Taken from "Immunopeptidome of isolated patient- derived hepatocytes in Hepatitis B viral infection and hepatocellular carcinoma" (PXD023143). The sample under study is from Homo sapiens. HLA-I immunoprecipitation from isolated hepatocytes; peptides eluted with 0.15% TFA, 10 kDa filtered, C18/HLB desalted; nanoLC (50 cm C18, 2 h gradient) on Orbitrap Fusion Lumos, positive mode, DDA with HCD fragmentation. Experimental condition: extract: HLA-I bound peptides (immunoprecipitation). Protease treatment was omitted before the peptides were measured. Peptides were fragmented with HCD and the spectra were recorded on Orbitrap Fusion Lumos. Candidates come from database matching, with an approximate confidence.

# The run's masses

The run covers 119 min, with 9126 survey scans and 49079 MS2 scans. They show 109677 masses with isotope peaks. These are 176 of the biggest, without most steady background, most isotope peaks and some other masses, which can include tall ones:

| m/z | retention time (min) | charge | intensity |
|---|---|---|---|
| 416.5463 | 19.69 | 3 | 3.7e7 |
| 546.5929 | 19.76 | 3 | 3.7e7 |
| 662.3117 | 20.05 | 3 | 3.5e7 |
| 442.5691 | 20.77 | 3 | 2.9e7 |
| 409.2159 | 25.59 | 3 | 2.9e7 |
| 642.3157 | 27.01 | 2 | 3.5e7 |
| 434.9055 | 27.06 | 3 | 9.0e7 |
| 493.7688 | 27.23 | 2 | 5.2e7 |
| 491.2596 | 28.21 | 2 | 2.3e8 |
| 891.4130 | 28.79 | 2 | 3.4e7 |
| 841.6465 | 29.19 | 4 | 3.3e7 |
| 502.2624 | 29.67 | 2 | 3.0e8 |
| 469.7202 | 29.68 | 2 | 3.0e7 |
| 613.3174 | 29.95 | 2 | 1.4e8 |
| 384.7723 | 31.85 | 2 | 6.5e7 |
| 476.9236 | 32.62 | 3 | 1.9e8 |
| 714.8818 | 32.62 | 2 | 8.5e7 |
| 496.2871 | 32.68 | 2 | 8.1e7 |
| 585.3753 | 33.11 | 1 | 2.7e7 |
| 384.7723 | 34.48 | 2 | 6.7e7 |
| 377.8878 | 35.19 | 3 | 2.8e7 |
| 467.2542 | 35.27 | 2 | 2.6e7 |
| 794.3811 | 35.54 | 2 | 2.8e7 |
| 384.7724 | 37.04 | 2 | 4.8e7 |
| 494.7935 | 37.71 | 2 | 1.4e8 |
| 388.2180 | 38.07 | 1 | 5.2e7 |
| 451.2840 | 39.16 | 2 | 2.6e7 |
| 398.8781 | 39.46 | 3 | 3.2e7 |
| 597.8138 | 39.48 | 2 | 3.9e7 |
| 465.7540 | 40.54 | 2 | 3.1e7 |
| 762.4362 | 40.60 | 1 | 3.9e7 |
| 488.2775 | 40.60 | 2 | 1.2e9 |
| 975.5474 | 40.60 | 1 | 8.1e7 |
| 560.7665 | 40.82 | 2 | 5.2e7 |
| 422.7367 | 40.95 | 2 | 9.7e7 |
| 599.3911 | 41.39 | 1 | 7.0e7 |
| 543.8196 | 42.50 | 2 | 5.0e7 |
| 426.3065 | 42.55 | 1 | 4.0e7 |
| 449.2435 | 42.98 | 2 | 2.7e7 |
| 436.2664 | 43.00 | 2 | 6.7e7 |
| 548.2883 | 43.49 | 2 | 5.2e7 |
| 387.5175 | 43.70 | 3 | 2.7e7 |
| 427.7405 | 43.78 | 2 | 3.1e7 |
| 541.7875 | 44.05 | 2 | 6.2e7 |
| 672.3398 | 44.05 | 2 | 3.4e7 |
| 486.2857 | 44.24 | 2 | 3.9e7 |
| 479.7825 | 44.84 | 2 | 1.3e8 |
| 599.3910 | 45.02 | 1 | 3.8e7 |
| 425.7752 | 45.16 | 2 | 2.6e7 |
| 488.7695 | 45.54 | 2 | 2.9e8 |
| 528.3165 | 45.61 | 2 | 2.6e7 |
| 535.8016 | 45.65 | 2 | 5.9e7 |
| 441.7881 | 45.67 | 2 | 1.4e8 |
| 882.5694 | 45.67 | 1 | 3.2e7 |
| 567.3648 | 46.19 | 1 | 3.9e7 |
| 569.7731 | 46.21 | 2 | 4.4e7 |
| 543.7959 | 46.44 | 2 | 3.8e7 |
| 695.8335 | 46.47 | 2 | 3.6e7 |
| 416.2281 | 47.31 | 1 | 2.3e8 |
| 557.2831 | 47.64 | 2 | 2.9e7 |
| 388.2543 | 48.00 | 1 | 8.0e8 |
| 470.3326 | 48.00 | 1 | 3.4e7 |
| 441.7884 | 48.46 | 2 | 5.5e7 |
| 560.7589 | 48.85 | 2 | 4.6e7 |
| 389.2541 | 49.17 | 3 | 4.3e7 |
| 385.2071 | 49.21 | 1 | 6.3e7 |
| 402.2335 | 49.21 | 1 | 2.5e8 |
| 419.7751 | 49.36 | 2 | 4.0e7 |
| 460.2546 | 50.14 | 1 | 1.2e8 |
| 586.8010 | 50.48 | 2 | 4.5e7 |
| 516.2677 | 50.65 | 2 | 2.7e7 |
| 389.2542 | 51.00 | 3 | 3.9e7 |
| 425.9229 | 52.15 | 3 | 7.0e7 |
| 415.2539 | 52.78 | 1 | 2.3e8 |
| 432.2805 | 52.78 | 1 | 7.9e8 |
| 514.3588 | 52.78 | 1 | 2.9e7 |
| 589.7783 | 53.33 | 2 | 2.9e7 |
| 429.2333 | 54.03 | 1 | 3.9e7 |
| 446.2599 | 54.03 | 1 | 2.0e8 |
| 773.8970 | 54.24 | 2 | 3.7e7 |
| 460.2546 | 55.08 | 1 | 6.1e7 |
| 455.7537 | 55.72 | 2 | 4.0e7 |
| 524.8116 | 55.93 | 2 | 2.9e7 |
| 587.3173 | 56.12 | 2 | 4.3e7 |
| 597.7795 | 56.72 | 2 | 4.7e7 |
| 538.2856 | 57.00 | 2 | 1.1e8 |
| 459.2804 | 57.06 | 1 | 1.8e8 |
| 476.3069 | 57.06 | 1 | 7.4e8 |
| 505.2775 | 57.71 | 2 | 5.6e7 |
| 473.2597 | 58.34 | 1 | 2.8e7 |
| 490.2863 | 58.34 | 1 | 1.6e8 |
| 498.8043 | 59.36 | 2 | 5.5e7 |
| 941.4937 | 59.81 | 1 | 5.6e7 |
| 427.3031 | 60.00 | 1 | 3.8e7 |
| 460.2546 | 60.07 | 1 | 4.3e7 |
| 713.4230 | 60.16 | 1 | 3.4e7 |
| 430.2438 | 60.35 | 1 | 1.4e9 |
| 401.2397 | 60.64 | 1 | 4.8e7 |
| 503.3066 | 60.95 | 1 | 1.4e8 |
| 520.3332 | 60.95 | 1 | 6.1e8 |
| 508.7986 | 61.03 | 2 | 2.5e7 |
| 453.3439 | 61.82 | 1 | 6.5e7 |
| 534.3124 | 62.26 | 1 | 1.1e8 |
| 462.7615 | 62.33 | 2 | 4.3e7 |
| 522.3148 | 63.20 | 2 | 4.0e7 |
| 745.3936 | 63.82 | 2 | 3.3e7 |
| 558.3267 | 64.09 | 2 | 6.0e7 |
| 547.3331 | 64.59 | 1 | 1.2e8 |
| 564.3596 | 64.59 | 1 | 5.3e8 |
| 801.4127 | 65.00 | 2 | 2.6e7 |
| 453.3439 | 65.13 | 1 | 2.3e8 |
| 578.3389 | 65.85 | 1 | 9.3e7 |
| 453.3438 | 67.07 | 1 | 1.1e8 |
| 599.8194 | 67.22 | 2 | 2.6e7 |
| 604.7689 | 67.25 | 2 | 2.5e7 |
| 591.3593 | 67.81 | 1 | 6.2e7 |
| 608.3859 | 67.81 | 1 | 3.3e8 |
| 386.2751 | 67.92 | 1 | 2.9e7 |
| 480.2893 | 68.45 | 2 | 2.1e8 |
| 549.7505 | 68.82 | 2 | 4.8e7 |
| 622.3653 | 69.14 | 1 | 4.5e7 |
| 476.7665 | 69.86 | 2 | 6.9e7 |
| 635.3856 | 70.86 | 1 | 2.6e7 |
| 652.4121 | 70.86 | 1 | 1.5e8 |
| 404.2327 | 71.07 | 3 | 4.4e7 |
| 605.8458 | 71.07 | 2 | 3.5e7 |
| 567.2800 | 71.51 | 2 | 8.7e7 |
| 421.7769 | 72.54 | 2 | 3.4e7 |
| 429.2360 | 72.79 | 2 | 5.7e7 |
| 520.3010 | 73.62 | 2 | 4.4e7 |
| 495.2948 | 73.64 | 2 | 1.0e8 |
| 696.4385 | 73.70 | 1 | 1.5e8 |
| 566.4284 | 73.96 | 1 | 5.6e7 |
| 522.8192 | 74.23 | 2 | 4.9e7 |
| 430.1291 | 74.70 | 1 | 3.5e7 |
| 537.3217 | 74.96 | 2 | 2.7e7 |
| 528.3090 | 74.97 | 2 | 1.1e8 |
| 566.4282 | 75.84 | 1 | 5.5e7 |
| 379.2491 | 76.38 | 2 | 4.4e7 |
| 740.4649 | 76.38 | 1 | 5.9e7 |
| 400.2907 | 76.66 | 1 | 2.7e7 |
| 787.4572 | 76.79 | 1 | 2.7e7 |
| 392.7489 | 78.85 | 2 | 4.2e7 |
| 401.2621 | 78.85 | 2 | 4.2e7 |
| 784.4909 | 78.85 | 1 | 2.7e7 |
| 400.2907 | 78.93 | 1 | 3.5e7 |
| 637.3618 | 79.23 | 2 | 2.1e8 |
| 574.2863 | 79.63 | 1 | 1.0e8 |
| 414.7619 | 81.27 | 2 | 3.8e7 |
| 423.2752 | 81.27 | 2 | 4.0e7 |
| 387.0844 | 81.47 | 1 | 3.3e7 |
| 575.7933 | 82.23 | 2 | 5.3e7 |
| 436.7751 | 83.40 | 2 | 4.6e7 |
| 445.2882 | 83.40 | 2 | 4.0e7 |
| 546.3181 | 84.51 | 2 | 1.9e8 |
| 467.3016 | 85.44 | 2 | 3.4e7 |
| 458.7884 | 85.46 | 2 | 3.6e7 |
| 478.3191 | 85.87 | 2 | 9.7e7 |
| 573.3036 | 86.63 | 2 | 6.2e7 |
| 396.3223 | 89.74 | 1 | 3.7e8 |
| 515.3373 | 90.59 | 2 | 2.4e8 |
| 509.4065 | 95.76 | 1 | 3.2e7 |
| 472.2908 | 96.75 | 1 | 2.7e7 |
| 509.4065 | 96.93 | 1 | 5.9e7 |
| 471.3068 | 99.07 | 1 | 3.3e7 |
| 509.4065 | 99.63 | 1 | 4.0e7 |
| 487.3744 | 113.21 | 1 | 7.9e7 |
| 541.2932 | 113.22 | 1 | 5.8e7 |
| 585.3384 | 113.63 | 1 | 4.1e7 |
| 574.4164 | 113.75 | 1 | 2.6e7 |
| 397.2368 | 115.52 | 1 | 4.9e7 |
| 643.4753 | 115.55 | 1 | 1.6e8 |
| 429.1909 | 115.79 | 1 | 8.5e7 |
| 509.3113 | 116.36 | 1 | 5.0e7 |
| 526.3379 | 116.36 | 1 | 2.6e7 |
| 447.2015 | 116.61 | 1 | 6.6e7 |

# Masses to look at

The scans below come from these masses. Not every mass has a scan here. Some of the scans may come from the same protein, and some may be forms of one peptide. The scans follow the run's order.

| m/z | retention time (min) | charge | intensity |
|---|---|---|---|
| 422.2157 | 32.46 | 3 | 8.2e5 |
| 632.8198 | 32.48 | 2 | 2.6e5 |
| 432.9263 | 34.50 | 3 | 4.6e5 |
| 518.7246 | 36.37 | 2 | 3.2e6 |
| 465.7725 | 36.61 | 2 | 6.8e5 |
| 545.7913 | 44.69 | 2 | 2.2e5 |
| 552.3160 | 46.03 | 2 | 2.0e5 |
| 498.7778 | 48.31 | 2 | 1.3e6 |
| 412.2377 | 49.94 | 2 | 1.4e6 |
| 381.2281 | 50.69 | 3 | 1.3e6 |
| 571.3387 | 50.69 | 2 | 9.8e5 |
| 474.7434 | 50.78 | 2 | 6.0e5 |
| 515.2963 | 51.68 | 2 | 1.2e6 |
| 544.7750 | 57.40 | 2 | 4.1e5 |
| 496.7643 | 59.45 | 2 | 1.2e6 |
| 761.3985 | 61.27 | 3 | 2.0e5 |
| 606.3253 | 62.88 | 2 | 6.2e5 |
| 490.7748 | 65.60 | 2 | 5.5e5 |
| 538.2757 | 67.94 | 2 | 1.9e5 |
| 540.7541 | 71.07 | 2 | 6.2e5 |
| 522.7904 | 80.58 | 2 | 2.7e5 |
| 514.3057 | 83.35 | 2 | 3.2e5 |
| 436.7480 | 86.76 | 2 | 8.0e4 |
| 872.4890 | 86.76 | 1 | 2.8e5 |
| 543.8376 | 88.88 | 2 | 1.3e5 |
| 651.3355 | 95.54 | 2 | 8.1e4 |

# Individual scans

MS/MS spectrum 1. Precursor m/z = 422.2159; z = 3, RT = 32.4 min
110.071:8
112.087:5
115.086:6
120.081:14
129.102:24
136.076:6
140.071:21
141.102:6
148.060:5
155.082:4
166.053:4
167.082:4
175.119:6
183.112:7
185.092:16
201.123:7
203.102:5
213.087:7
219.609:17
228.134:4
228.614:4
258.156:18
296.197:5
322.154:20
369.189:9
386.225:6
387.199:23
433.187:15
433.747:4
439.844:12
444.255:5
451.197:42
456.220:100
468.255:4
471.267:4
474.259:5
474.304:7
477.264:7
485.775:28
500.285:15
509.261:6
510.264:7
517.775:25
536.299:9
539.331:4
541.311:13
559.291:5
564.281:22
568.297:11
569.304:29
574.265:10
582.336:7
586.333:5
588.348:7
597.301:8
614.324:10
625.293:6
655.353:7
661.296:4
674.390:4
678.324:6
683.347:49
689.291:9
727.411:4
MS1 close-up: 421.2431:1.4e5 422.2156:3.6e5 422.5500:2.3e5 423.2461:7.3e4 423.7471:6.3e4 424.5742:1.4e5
Fragment annotation:
y1: 166.053
y2: 322.154
y3: 451.197
y4: 564.281
y5: 678.324
y7^2: 474.259
y8^2: 517.775
y9^2: 568.297
y2-64: 258.156
y3-18: 433.187
y4-64: 500.285
y5-64: 614.324
y5-17: 661.296
y6-64: 727.411
y6-18^2: 387.199
y8-64^2: 485.775
y8-17^2: 509.261
y9-64^2: 536.299
y9-18^2: 559.291
b2-18: 213.087
b4-18: 456.220
b4-18^2: 228.614
b5-18: 569.304
b6-18: 683.347
a2: 203.102
int(LN): 228.134
int(SRLN): 471.267
immonium R-17: 112.087
Candidate: ETSRLNIERM[+15.9949] (very high)

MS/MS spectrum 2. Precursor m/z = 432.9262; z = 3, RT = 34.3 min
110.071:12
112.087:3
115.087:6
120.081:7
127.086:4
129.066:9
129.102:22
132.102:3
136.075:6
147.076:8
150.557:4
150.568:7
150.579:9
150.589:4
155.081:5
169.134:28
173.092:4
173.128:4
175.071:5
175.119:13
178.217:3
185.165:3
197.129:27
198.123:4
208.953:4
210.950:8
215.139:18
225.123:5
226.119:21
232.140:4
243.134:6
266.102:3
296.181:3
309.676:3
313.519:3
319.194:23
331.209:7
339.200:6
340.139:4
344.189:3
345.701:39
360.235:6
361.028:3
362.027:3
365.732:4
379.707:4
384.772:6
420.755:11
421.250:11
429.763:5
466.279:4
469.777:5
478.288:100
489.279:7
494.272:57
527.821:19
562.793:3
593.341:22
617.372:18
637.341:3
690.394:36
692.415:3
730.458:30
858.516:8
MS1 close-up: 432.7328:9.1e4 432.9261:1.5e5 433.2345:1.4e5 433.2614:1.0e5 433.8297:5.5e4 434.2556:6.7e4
Fragment annotation:
y1: 175.119
y3: 360.235
y4: 489.279
y5: 617.372
y6: 730.458
y6^2: 365.732
y7: 858.516
y7^2: 429.763
y8^2: 478.288
y8^3: 319.194
y9^2: 527.821
b2: 243.134
y7-18^2: 420.755
y8-17^2: 469.777
b2-18: 225.123
a2: 215.139
int(PQI): 339.200
immonium R-17: 112.087
Candidate: EIVPQIKEGKR (very high)

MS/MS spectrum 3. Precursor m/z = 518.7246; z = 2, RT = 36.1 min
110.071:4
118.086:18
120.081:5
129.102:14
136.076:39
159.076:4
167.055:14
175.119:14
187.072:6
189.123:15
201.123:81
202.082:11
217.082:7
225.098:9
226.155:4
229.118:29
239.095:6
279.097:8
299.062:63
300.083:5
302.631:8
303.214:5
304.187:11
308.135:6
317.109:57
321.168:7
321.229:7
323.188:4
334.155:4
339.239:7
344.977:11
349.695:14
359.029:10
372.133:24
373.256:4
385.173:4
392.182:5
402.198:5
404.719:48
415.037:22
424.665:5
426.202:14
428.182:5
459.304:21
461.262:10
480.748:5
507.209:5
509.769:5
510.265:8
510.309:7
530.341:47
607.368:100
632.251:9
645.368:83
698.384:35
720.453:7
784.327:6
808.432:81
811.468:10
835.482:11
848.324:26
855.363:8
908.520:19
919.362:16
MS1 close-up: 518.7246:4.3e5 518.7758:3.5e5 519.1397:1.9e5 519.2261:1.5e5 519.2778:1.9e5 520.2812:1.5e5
Fragment annotation:
y1: 118.086
y2: 189.123
b2: 225.098
b3: 372.133
b5: 632.251
b7: 848.324
b7^2: 424.665
b8: 919.362
b3-64: 308.135
b7-64: 784.327
b8-64: 855.363
immonium H: 110.071
immonium Y: 136.076
Candidate: SHM[+15.9949]PYTDAV (high)
Likely co-fragmented peptide: DLYDAGVKR/2 at m/z 518.78, with y1 175.119, b2 229.118, y2 303.214, b3 392.182, y4 459.304, b4 507.209, y5 530.341, y6 645.368, y7 808.432

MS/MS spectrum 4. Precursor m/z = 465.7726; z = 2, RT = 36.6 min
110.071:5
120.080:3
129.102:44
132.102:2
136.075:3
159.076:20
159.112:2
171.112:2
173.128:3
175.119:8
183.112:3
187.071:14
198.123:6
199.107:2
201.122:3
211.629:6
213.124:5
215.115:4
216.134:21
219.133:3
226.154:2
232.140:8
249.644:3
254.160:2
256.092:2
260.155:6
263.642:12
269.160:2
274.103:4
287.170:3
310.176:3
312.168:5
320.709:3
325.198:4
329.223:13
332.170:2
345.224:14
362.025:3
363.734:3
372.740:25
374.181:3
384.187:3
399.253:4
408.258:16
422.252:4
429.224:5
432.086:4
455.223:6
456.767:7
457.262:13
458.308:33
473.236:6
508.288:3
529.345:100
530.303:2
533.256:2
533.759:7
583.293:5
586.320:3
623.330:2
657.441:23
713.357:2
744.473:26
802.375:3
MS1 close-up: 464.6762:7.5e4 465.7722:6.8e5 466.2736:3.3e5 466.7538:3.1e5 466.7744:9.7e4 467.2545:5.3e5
Fragment annotation:
y1: 175.119
y2: 232.140
y3: 345.224
y4: 458.308
y5: 529.345
y6: 657.441
y6^2: 329.223
y7: 744.473
y7^2: 372.740
y8^2: 408.258
b2: 187.071
b3: 274.103
b5: 473.236
b6: 586.320
y2-17: 215.115
y6-17^2: 320.709
y7-18^2: 363.734
y8-18^2: 399.253
b3-18: 256.092
b4-18: 384.187
b5-18: 455.223
a2: 159.076
p-18^2: 456.767
p-17^2: 457.262
int(LG): 171.112
int(SK-18): 198.123
int(SK): 216.134
int(ASK-18): 269.160
int(ASK): 287.170
Candidate: DASKALLGR (very high)

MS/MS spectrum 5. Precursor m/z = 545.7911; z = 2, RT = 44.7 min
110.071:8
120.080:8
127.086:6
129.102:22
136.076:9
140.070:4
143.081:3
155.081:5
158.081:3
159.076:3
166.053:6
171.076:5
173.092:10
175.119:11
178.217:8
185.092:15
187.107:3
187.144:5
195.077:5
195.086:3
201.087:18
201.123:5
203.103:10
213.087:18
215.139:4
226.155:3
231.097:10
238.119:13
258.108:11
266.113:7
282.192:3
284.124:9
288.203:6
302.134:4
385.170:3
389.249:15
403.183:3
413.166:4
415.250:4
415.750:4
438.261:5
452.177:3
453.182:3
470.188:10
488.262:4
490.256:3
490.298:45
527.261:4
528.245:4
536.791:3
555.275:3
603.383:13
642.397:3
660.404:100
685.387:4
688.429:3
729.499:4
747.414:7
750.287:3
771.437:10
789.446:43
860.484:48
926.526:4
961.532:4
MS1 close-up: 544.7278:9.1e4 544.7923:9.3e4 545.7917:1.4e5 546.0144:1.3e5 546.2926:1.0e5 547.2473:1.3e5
Fragment annotation:
y1: 175.119
y2: 288.203
y3: 389.249
y4: 490.298
y5: 603.383
y6: 660.404
y7: 789.446
y8: 860.484
y9: 961.532
b2: 231.097
b3: 302.134
y6-18: 642.397
y7-18: 771.437
b2-18: 213.087
b3-18: 284.124
b4-18: 413.166
b5-18: 470.188
a2: 203.103
p-18^2: 536.791
int(TA-18): 155.081
int(TA): 173.092
int(LT-28): 187.144
int(AE): 201.087
int(LT): 215.139
int(AEG): 258.108
Candidate: ETAEGLTTIR (very high)

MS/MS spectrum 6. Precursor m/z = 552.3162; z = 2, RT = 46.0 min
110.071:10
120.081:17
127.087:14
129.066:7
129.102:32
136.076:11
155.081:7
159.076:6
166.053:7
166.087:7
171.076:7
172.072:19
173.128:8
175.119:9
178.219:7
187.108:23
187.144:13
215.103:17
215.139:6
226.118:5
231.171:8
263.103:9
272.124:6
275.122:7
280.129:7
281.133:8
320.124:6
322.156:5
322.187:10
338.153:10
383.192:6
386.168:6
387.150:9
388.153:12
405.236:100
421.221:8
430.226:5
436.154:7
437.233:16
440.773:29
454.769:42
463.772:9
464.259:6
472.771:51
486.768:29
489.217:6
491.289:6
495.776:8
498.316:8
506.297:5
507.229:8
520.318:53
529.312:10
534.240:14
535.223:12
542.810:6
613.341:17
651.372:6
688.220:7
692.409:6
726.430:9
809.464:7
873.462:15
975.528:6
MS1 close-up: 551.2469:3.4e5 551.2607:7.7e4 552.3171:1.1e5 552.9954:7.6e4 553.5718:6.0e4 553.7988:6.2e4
Fragment annotation:
y2: 231.171
y4: 491.289
b4: 498.316
b5: 613.341
b6: 726.430
b7: 873.462
b7^2: 437.233
b8^2: 486.768
b7-64: 809.464
p-64^2: 520.318
Candidate: NRVKDLM[+15.9949]VI (high)

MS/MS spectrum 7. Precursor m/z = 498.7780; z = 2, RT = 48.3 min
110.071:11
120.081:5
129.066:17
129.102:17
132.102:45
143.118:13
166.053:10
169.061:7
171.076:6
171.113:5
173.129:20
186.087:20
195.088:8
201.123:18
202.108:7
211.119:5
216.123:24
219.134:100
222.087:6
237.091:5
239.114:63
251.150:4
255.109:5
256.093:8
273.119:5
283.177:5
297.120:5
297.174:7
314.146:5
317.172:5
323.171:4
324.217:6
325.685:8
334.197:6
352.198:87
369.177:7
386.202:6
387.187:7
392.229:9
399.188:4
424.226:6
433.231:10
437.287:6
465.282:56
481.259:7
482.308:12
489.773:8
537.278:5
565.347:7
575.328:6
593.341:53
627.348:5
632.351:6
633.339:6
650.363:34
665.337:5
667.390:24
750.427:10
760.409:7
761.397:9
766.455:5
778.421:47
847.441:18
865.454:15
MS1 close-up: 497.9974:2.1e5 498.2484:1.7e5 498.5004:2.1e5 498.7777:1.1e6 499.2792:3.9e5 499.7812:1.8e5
Fragment annotation:
y1: 132.102
y2: 219.134
b2: 239.114
b3: 352.198
b4: 465.282
b5: 593.341
b5^2: 297.174
b6: 650.363
b6^2: 325.685
b7: 778.421
b8: 865.454
b8^2: 433.231
y2-18: 201.123
y4-18: 386.202
y4-17: 387.187
y6-18: 627.348
b5-18: 575.328
b6-18: 632.351
b6-17: 633.339
b6-17^2: 317.172
b7-18: 760.409
b7-17: 761.397
b8-18: 847.441
b8-18^2: 424.226
a2: 211.119
a4: 437.287
a5: 565.347
a7: 750.427
p-18^2: 489.773
int(QG): 186.087
int(HL): 251.150
int(GQS-18): 255.109
int(GQS): 273.119
int(QGQ): 314.146
immonium H: 110.071
Candidate: THLLQGQSL (very high)

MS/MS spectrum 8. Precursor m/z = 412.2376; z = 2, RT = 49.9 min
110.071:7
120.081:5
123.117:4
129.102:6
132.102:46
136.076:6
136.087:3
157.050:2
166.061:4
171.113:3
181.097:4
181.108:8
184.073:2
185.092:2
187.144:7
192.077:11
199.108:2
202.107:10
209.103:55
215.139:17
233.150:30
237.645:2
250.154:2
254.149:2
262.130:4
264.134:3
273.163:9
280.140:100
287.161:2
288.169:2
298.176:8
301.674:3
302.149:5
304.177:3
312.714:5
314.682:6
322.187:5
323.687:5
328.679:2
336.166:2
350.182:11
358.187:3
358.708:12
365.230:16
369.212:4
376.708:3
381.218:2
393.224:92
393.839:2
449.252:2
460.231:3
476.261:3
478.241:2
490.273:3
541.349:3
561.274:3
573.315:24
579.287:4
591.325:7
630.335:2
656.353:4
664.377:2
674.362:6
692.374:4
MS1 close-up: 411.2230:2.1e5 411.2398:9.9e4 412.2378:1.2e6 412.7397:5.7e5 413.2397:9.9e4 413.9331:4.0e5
Fragment annotation:
y1: 132.102
y2: 233.150
b2: 209.103
b3: 280.140
b4: 393.224
b5: 490.273
b6: 591.325
b7: 692.374
y2-18: 215.139
b3-18: 262.130
b6-18: 573.315
b6-18^2: 287.161
b7-18: 674.362
a2: 181.108
a4: 365.230
a7: 664.377
int(PT-28): 171.113
int(PT-18): 181.097
int(PT): 199.108
int(HAL): 322.187
immonium H: 110.071
Candidate: AHALPTTL (very high)

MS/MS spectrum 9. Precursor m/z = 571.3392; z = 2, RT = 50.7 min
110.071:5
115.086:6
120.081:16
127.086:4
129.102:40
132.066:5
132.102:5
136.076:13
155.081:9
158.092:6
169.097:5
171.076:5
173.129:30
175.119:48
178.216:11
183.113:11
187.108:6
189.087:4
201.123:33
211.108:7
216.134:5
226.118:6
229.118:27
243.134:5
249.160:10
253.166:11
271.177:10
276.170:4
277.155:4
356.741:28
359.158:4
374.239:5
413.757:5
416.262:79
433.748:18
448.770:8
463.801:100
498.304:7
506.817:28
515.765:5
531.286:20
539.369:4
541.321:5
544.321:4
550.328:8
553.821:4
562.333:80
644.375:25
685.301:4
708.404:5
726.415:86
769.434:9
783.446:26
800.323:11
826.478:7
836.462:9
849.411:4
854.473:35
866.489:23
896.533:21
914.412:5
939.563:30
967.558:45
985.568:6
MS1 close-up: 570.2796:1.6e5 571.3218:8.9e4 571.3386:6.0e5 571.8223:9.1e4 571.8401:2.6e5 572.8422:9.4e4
Fragment annotation:
y1: 175.119
y4: 416.262
y5: 531.286
y6: 644.375
y9^2: 506.817
b2: 229.118
b4: 498.304
b6: 726.415
b8: 854.473
b9: 967.558
y1-17: 158.092
y2-17: 271.177
y8-17: 896.533
y8-17^2: 448.770
b2-18: 211.108
b6-18: 708.404
b8-18: 836.462
a2: 201.123
a8: 826.478
a9: 939.563
p-18^2: 562.333
Candidate: EVIRLDGAIR (very high)

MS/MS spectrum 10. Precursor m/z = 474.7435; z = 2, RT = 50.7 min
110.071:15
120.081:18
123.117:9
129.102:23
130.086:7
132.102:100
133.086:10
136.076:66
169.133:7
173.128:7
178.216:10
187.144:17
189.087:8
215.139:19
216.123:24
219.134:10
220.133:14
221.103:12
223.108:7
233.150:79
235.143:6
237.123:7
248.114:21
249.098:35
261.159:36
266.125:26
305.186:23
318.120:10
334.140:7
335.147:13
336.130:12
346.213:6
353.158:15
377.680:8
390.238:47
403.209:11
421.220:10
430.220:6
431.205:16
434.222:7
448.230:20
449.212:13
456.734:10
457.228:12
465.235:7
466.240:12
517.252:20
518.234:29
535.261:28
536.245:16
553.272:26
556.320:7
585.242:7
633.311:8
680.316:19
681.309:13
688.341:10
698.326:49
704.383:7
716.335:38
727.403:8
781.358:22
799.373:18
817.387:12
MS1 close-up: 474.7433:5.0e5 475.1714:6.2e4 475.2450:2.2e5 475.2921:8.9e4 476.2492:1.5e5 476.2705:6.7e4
Fragment annotation:
y1: 132.102
y2: 233.150
b2: 266.125
b3: 353.158
b4: 466.240
b5: 553.272
b6: 716.335
b7: 817.387
y2-18: 215.139
y4-18: 465.235
b2-18: 248.114
b2-17: 249.098
b3-18: 335.147
b3-17: 336.130
b4-18: 448.230
b4-17: 449.212
b5-18: 535.261
b5-17: 536.245
b6-18: 698.326
b7-18: 799.373
a6: 688.341
immonium H: 110.071
immonium Y: 136.076
Candidate: QHSISYTL (very high)

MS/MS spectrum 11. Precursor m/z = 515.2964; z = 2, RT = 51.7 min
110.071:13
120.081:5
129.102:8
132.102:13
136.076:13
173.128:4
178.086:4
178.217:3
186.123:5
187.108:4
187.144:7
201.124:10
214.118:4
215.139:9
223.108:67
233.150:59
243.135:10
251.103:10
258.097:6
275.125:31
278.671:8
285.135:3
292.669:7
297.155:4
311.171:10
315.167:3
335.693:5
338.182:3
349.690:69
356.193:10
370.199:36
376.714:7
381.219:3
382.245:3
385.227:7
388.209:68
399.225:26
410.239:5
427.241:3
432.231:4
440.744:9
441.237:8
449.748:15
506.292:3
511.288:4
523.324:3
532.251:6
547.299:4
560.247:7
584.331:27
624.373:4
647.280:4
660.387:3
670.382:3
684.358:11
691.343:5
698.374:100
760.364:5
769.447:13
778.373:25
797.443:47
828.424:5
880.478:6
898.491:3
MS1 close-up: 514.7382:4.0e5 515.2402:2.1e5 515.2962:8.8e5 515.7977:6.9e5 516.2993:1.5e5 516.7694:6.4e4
Fragment annotation:
y1: 132.102
y2: 233.150
b2: 275.125
b3: 388.209
b4^2: 243.135
b5: 584.331
b5^2: 292.669
b6: 698.374
b6^2: 349.690
b7: 797.443
b7^2: 399.225
b8: 898.491
b8^2: 449.748
y2-18: 215.139
y6-18: 624.373
b3-18: 370.199
b8-18: 880.478
b8-18^2: 440.744
b8-17^2: 441.237
a6: 670.382
a7: 769.447
p-18^2: 506.292
int(VT-28): 173.128
int(VN-28): 186.123
int(VT): 201.124
int(VN): 214.118
int(NVT-18): 297.155
int(PVN): 311.171
int(NVT): 315.167
int(PVNV): 410.239
int(PVNVT): 511.288
immonium H: 110.071
Candidate: HHIPVNVTL (very high)

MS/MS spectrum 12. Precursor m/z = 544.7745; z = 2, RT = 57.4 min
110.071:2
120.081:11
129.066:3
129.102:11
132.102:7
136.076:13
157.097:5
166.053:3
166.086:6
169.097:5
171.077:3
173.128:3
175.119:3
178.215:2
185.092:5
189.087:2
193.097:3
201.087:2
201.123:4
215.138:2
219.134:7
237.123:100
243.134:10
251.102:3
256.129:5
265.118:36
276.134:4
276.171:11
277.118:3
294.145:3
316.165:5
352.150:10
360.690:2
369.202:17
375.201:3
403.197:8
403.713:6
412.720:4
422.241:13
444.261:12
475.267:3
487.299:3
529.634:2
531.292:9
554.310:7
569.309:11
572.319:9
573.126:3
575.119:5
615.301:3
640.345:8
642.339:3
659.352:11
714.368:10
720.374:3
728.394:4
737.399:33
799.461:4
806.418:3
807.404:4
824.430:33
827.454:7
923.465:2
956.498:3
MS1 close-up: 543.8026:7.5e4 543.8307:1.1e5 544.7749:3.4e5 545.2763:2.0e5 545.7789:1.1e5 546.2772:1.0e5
Fragment annotation:
y1: 166.086
y2: 294.145
y3: 422.241
y4: 569.309
y5: 640.345
y6: 737.399
y6^2: 369.202
y7: 824.430
y7^2: 412.720
b2: 265.118
b3: 352.150
b8: 923.465
y2-18: 276.134
y2-17: 277.118
y6-17: 720.374
y6-17^2: 360.690
y7-18: 806.418
y7-17: 807.404
y7-18^2: 403.713
a2: 237.123
int(SP-28): 157.097
int(PA): 169.097
int(SP): 185.092
int(YS): 251.102
int(SPA): 256.129
int(FK): 276.171
int(PAF): 316.165
int(SPAF): 403.197
int(PAFK): 444.261
int(AFKQ): 475.267
int(PAFKQ): 572.319
immonium F: 120.081
immonium Y: 136.076
Candidate: TYSPAFKQF (very high)

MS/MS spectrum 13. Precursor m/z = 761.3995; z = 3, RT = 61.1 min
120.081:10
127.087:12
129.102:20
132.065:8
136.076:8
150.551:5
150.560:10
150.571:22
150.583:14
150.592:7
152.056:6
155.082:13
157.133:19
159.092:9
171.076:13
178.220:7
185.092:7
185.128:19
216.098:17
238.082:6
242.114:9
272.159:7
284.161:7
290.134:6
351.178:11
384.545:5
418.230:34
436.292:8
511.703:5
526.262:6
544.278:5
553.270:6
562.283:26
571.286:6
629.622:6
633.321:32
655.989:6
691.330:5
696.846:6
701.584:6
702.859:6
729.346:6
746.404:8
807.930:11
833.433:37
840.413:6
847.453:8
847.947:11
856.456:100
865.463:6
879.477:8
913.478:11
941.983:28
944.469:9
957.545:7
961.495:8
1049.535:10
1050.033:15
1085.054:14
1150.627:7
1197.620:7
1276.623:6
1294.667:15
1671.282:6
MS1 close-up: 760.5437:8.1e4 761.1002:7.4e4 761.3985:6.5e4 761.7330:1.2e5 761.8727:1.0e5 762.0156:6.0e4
Fragment annotation:
y4: 418.230
y6: 562.283
y7: 633.321
y8: 746.404
y9: 833.433
y10: 961.495
y12: 1276.623
y13^2: 702.859
y15^2: 807.930
y16^2: 856.456
y17^2: 913.478
y18^2: 941.983
y20^2: 1049.535
y21^2: 1085.054
b2: 185.128
b3: 272.159
b6: 571.286
y1-18: 129.102
y6-18: 544.278
y10-17: 944.469
y16-18^2: 847.453
y16-17^2: 847.947
b6-18: 553.270
a2: 157.133
int(SP): 185.092
int(SQ): 216.098
int(GSP): 242.114
int(PPLK): 436.292
immonium W: 159.092
y20^2 iso1: 1050.033
Candidate: LASQGNPPLKEWQSLAGSPSSK (very high)

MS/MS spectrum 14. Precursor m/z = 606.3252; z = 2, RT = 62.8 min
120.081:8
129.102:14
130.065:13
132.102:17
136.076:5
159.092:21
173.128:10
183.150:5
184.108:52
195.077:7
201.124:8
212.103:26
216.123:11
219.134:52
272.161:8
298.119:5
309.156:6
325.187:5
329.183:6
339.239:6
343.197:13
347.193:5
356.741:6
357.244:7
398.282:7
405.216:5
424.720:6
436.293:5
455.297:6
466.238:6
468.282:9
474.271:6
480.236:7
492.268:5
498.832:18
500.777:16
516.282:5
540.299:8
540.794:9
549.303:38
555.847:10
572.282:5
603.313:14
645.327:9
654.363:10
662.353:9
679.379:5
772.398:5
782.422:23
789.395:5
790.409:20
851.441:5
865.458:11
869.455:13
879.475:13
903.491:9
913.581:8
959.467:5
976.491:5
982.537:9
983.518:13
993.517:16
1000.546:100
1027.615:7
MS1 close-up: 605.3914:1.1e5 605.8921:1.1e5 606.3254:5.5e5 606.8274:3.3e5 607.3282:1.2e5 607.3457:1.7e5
Fragment annotation:
y1: 132.102
y2: 219.134
y3: 347.193
y6: 790.409
y7: 903.491
y8: 1000.546
y8^2: 500.777
y9^2: 549.303
b2: 212.103
b3: 309.156
b6: 679.379
b7: 865.458
b8: 993.517
y2-18: 201.124
y3-18: 329.183
y6-18: 772.398
y8-18: 982.537
y8-17: 983.518
y8-17^2: 492.268
y9-18^2: 540.299
y9-17^2: 540.794
b2-17: 195.077
b4-17: 405.216
b6-17: 662.353
b7-17^2: 424.720
b8-17: 976.491
a2: 184.108
int(PLK): 339.239
int(PPLK): 436.293
int(PLKE): 468.282
int(KEWQ): 572.282
int(PLKEW): 654.363
int(PLKEWQ): 782.422
immonium W: 159.092
Candidate: NPPLKEWQSL (very high)

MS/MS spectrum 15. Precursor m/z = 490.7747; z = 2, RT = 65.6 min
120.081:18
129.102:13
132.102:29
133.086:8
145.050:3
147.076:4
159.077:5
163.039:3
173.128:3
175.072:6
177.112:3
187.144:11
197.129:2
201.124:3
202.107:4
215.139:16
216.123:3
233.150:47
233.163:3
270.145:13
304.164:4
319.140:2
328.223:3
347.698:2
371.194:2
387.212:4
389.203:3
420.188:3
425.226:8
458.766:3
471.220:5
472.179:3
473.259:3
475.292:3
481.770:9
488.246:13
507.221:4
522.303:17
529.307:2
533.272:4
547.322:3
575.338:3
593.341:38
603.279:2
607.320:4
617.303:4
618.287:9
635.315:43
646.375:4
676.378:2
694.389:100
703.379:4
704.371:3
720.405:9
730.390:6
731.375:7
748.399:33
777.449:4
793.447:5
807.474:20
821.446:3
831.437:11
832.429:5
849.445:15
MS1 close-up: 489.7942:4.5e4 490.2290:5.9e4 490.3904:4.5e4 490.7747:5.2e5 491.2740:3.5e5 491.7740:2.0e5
Fragment annotation:
y1: 132.102
y2: 233.150
b5: 488.246
b6: 635.315
b7: 748.399
b8: 849.445
b8^2: 425.226
y2-18: 215.139
y3-18: 328.223
y4-18: 475.292
b5-17: 471.220
b6-18: 617.303
b6-17: 618.287
b7-18: 730.390
b7-17: 731.375
b8-18: 831.437
a6: 607.320
a7: 720.405
a8: 821.446
p-18^2: 481.770
int(TG): 159.077
int(GNF): 319.140
int(TGNF): 420.188
immonium F: 120.081
Candidate: KSTGNFLTL (very high)
Likely co-fragmented peptide: SSITASLRF/2 at m/z 491.27, with b2 175.072, b4 389.203, y4 522.303, y5 593.341, y6 694.389, y7 807.474

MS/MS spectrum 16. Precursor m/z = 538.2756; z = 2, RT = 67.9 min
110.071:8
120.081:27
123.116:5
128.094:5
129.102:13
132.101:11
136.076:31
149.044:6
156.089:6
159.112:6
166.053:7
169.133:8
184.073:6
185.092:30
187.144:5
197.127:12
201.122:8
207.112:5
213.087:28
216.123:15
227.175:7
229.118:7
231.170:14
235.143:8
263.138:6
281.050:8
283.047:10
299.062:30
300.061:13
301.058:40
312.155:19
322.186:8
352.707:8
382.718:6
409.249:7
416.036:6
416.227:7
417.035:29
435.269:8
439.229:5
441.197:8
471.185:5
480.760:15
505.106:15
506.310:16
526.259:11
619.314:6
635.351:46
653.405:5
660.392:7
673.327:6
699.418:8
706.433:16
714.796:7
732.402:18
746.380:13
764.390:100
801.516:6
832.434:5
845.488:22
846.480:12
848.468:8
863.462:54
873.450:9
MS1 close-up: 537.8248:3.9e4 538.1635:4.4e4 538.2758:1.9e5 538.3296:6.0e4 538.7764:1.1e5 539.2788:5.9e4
Fragment annotation:
y2: 322.186
y3: 435.269
y4: 506.310
y5: 635.351
y6: 764.390
y7: 863.462
y8^2: 480.760
b2: 213.087
b3: 312.155
b4: 441.197
y6-18: 746.380
a2: 185.092
int(PV-28): 169.133
int(PV): 197.127
int(VE-28): 201.122
int(VE): 229.118
immonium F: 120.081
Candidate: DPVEEAIRF (very high)

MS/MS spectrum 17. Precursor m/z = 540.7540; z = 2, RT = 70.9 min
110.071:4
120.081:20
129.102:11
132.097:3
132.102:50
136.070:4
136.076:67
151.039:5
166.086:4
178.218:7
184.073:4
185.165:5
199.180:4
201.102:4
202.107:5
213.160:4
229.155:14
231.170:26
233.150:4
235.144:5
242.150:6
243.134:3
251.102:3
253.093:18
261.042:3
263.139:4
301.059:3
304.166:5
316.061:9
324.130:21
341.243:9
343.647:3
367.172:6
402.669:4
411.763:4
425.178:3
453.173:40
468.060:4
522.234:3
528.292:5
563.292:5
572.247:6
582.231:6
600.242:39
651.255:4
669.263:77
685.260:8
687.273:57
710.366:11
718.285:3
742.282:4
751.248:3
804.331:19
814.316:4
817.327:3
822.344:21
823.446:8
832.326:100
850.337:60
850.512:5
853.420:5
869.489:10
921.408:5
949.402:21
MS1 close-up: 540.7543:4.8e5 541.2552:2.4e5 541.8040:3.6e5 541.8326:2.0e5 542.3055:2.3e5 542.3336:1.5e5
Fragment annotation:
y1: 132.102
y2: 231.170
b2: 253.093
b3: 324.130
b4: 453.173
b5: 600.242
b6: 687.273
b7: 850.337
b8: 949.402
y2-18: 213.160
b5-18: 582.231
b6-18: 669.263
b7-18: 832.326
a4: 425.178
a5: 572.247
a7: 822.344
a8: 921.408
int(YV-28): 235.144
int(SY): 251.102
int(YV): 263.139
immonium H: 110.071
immonium F: 120.081
immonium Y: 136.076
Candidate: DHAEFSYVL (very high)

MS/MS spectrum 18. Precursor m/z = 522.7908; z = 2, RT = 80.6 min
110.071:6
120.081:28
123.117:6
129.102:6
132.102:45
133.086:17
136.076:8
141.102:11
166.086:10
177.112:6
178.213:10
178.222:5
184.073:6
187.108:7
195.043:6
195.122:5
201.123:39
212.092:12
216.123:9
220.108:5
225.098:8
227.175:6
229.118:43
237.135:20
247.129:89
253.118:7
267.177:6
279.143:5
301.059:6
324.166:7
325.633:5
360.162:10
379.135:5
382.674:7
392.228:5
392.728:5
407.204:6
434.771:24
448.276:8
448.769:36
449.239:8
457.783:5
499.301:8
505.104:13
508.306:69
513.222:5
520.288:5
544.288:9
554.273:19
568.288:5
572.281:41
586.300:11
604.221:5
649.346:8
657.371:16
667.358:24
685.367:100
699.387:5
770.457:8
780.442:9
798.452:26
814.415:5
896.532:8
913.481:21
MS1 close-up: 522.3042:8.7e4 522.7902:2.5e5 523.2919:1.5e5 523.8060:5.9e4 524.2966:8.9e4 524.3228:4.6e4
Fragment annotation:
y1: 132.102
y2: 247.129
b2: 237.135
b3: 324.166
b5: 572.281
b6: 685.367
b7: 798.452
b8: 913.481
y2-18: 229.118
b4-18: 407.204
b5-18: 554.273
b6-18: 667.358
b7-18: 780.442
a5: 544.288
a6: 657.371
a7: 770.457
int(HS): 225.098
int(LI): 227.175
int(STFL): 449.239
immonium H: 110.071
immonium F: 120.081
Candidate: VHSTFLIDL (very high)

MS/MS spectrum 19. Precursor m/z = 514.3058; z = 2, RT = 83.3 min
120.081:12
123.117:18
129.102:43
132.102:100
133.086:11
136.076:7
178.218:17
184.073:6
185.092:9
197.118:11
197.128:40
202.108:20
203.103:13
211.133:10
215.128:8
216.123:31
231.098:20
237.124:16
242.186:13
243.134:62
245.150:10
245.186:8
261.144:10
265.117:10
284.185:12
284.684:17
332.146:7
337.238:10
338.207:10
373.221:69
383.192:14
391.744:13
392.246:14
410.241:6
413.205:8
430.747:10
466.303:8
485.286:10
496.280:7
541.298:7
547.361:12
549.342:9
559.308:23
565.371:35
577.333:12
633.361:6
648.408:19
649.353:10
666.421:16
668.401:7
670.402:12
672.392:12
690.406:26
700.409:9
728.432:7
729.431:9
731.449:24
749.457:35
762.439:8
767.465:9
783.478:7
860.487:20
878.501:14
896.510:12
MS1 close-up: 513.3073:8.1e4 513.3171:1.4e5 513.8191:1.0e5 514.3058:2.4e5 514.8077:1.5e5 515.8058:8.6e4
Fragment annotation:
y1: 132.102
y2: 261.144
y6: 690.406
b3: 338.207
b4: 466.303
b5: 565.371
b6: 666.421
b7: 767.465
b8: 896.510
y2-18: 243.134
y6-18: 672.392
b5-18: 547.361
b6-18: 648.408
b7-18: 749.457
b8-18: 878.501
a2: 197.128
int(TTE): 332.146
Candidate: [-17.0265]-QILKVTTEL (very high)

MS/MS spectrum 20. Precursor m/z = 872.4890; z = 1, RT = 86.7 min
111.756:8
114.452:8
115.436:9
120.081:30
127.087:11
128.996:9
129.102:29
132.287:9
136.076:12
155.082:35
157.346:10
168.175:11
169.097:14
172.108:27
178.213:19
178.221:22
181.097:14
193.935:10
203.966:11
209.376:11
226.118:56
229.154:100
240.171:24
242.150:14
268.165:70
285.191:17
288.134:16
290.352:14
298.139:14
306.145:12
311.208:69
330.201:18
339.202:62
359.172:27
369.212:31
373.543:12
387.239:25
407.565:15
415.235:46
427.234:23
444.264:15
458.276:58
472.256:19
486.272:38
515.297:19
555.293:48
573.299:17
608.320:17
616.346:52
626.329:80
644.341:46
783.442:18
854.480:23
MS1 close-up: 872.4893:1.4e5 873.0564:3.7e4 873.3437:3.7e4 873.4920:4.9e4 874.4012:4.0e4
Fragment annotation:
y2: 229.154
y3: 330.201
b2: 169.097
b3: 226.118
b4: 339.202
b5: 486.272
b7: 644.341
y4-18: 369.212
y8-18: 783.442
b7-18: 626.329
a4: 311.208
a5: 458.276
a7: 616.346
p-18: 854.480
int(PGL): 268.165
int(FGT-18): 288.134
int(FGT): 306.145
int(PGLF): 415.235
int(PGLFG): 472.256
int(PGLFGT): 573.299
immonium F: 120.081
Candidate: APGLFGTPL (high)

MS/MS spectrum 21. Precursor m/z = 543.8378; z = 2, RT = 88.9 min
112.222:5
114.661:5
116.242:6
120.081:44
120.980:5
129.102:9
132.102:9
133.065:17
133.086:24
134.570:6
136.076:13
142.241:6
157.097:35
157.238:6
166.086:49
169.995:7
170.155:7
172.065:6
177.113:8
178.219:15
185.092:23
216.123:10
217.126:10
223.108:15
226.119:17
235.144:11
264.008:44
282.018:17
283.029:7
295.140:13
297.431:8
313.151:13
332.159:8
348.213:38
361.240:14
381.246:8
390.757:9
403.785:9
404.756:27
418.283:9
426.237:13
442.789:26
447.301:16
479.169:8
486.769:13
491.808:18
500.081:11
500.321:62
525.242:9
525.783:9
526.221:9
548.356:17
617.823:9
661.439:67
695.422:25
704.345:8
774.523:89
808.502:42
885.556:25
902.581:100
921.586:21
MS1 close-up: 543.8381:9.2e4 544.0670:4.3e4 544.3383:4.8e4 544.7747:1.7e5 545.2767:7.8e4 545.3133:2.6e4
Fragment annotation:
y1: 166.086
y4: 548.356
y5: 661.439
y6: 774.523
y7: 902.581
y8^2: 500.321
b2: 185.092
b3: 313.151
b4: 426.237
b6: 695.422
b6^2: 348.213
b7: 808.502
b7^2: 404.756
b8: 921.586
y7-17: 885.556
y8-17^2: 491.808
b3-18: 295.140
a2: 157.097
int(PQ): 226.119
immonium F: 120.081
Candidate: SPQLLRIIF (very high)

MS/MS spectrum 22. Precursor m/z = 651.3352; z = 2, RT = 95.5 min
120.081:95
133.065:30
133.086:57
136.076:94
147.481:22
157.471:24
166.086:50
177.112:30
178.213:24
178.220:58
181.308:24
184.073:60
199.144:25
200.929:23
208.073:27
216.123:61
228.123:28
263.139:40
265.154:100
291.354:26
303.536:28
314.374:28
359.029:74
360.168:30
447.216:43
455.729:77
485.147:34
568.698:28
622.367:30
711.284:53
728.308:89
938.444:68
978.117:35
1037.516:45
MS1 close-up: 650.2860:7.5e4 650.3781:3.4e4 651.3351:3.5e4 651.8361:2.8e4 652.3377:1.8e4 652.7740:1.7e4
Fragment annotation:
y1: 166.086
y2: 265.154
b2: 263.139
b6: 728.308
b8: 938.444
b9: 1037.516
b6-17: 711.284
int(VV): 199.144
immonium F: 120.081
immonium Y: 136.076
Candidate: VYFGM[+15.9949]NPIVVF (very high)

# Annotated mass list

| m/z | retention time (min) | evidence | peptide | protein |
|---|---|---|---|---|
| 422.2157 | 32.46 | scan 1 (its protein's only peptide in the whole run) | ETSRLNIERM[+15.9949] | CRY2 (rests on one peptide) |
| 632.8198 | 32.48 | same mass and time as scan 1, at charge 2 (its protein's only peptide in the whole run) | ETSRLNIERM[+15.9949] | CRY2 (rests on one peptide) |
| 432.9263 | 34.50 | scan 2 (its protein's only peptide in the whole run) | EIVPQIKEGKR | PGAM4 (or a close relative) (rests on one peptide) |
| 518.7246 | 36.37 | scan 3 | SHM[+15.9949]PYTDAV | CYP2C8 (or a close relative) |
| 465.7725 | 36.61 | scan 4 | DASKALLGR | STAT2 |
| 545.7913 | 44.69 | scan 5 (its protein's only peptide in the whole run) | ETAEGLTTIR | ABCC9 (rests on one peptide) |
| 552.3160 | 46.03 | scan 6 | NRVKDLM[+15.9949]VI | CLPTM1L |
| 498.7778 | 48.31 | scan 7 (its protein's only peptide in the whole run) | THLLQGQSL | CD4 (rests on one peptide) |
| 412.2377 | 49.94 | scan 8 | AHALPTTL | COLGALT1 |
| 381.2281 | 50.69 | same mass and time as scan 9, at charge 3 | EVIRLDGAIR | HSD17B10 |
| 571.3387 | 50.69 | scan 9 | EVIRLDGAIR | HSD17B10 |
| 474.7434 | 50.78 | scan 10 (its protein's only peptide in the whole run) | QHSISYTL | PELI3 (or a close relative) (rests on one peptide) |
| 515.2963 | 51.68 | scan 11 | HHIPVNVTL | ADGRA3 |
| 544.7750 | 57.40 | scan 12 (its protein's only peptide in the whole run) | TYSPAFKQF | GYG2 (rests on one peptide) |
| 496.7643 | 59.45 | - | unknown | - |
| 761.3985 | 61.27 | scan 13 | LASQGNPPLKEWQSLAGSPSSK | EHHADH |
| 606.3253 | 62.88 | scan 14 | NPPLKEWQSL | EHHADH |
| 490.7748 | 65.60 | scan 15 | KSTGNFLTL | LARS1 |
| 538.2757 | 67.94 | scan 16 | DPVEEAIRF | EHHADH |
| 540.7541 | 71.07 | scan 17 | DHAEFSYVL | FOCAD |
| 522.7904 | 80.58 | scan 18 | VHSTFLIDL | COLGALT1 (or a close relative) |
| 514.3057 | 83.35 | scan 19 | [-17.0265]-QILKVTTEL | FOCAD |
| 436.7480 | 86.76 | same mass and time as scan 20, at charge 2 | APGLFGTPL | HSD17B10 |
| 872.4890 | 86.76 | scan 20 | APGLFGTPL | HSD17B10 |
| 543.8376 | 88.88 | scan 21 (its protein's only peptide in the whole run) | SPQLLRIIF | LAS1L (rests on one peptide) |
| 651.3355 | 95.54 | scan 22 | VYFGM[+15.9949]NPIVVF | CYP2C8 |

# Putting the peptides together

- Scans 3 and 22: 2 peptides of Cytochrome P450 2C8 (CYP2C8, P10632). These scans cover residues 67-77 and 343-351 of its 490 residues. 1 of the peptides could also come from a close relative.
- Scans 8 and 18: 2 peptides of Procollagen galactosyltransferase 1 (COLGALT1, Q8NBJ5). These scans cover residues 64-71 and 234-242 of its 622 residues. 1 of the peptides could also come from a close relative.
- Scans 9 and 20: 2 peptides of 3-hydroxyacyl-CoA dehydrogenase type-2 (HSD17B10, Q99714). These scans cover residues 197-205 and 249-258 of its 261 residues.
- Scans 13, 14 and 16: 3 peptides of Peroxisomal bifunctional enzyme (EHHADH, Q08426). These scans cover residues 176-184 and 701-722 of its 723 residues.
- Scans 17 and 19: 2 peptides of Focadhesin (FOCAD, Q5VW36). These scans cover residues 77-85 and 470-478 of its 1801 residues.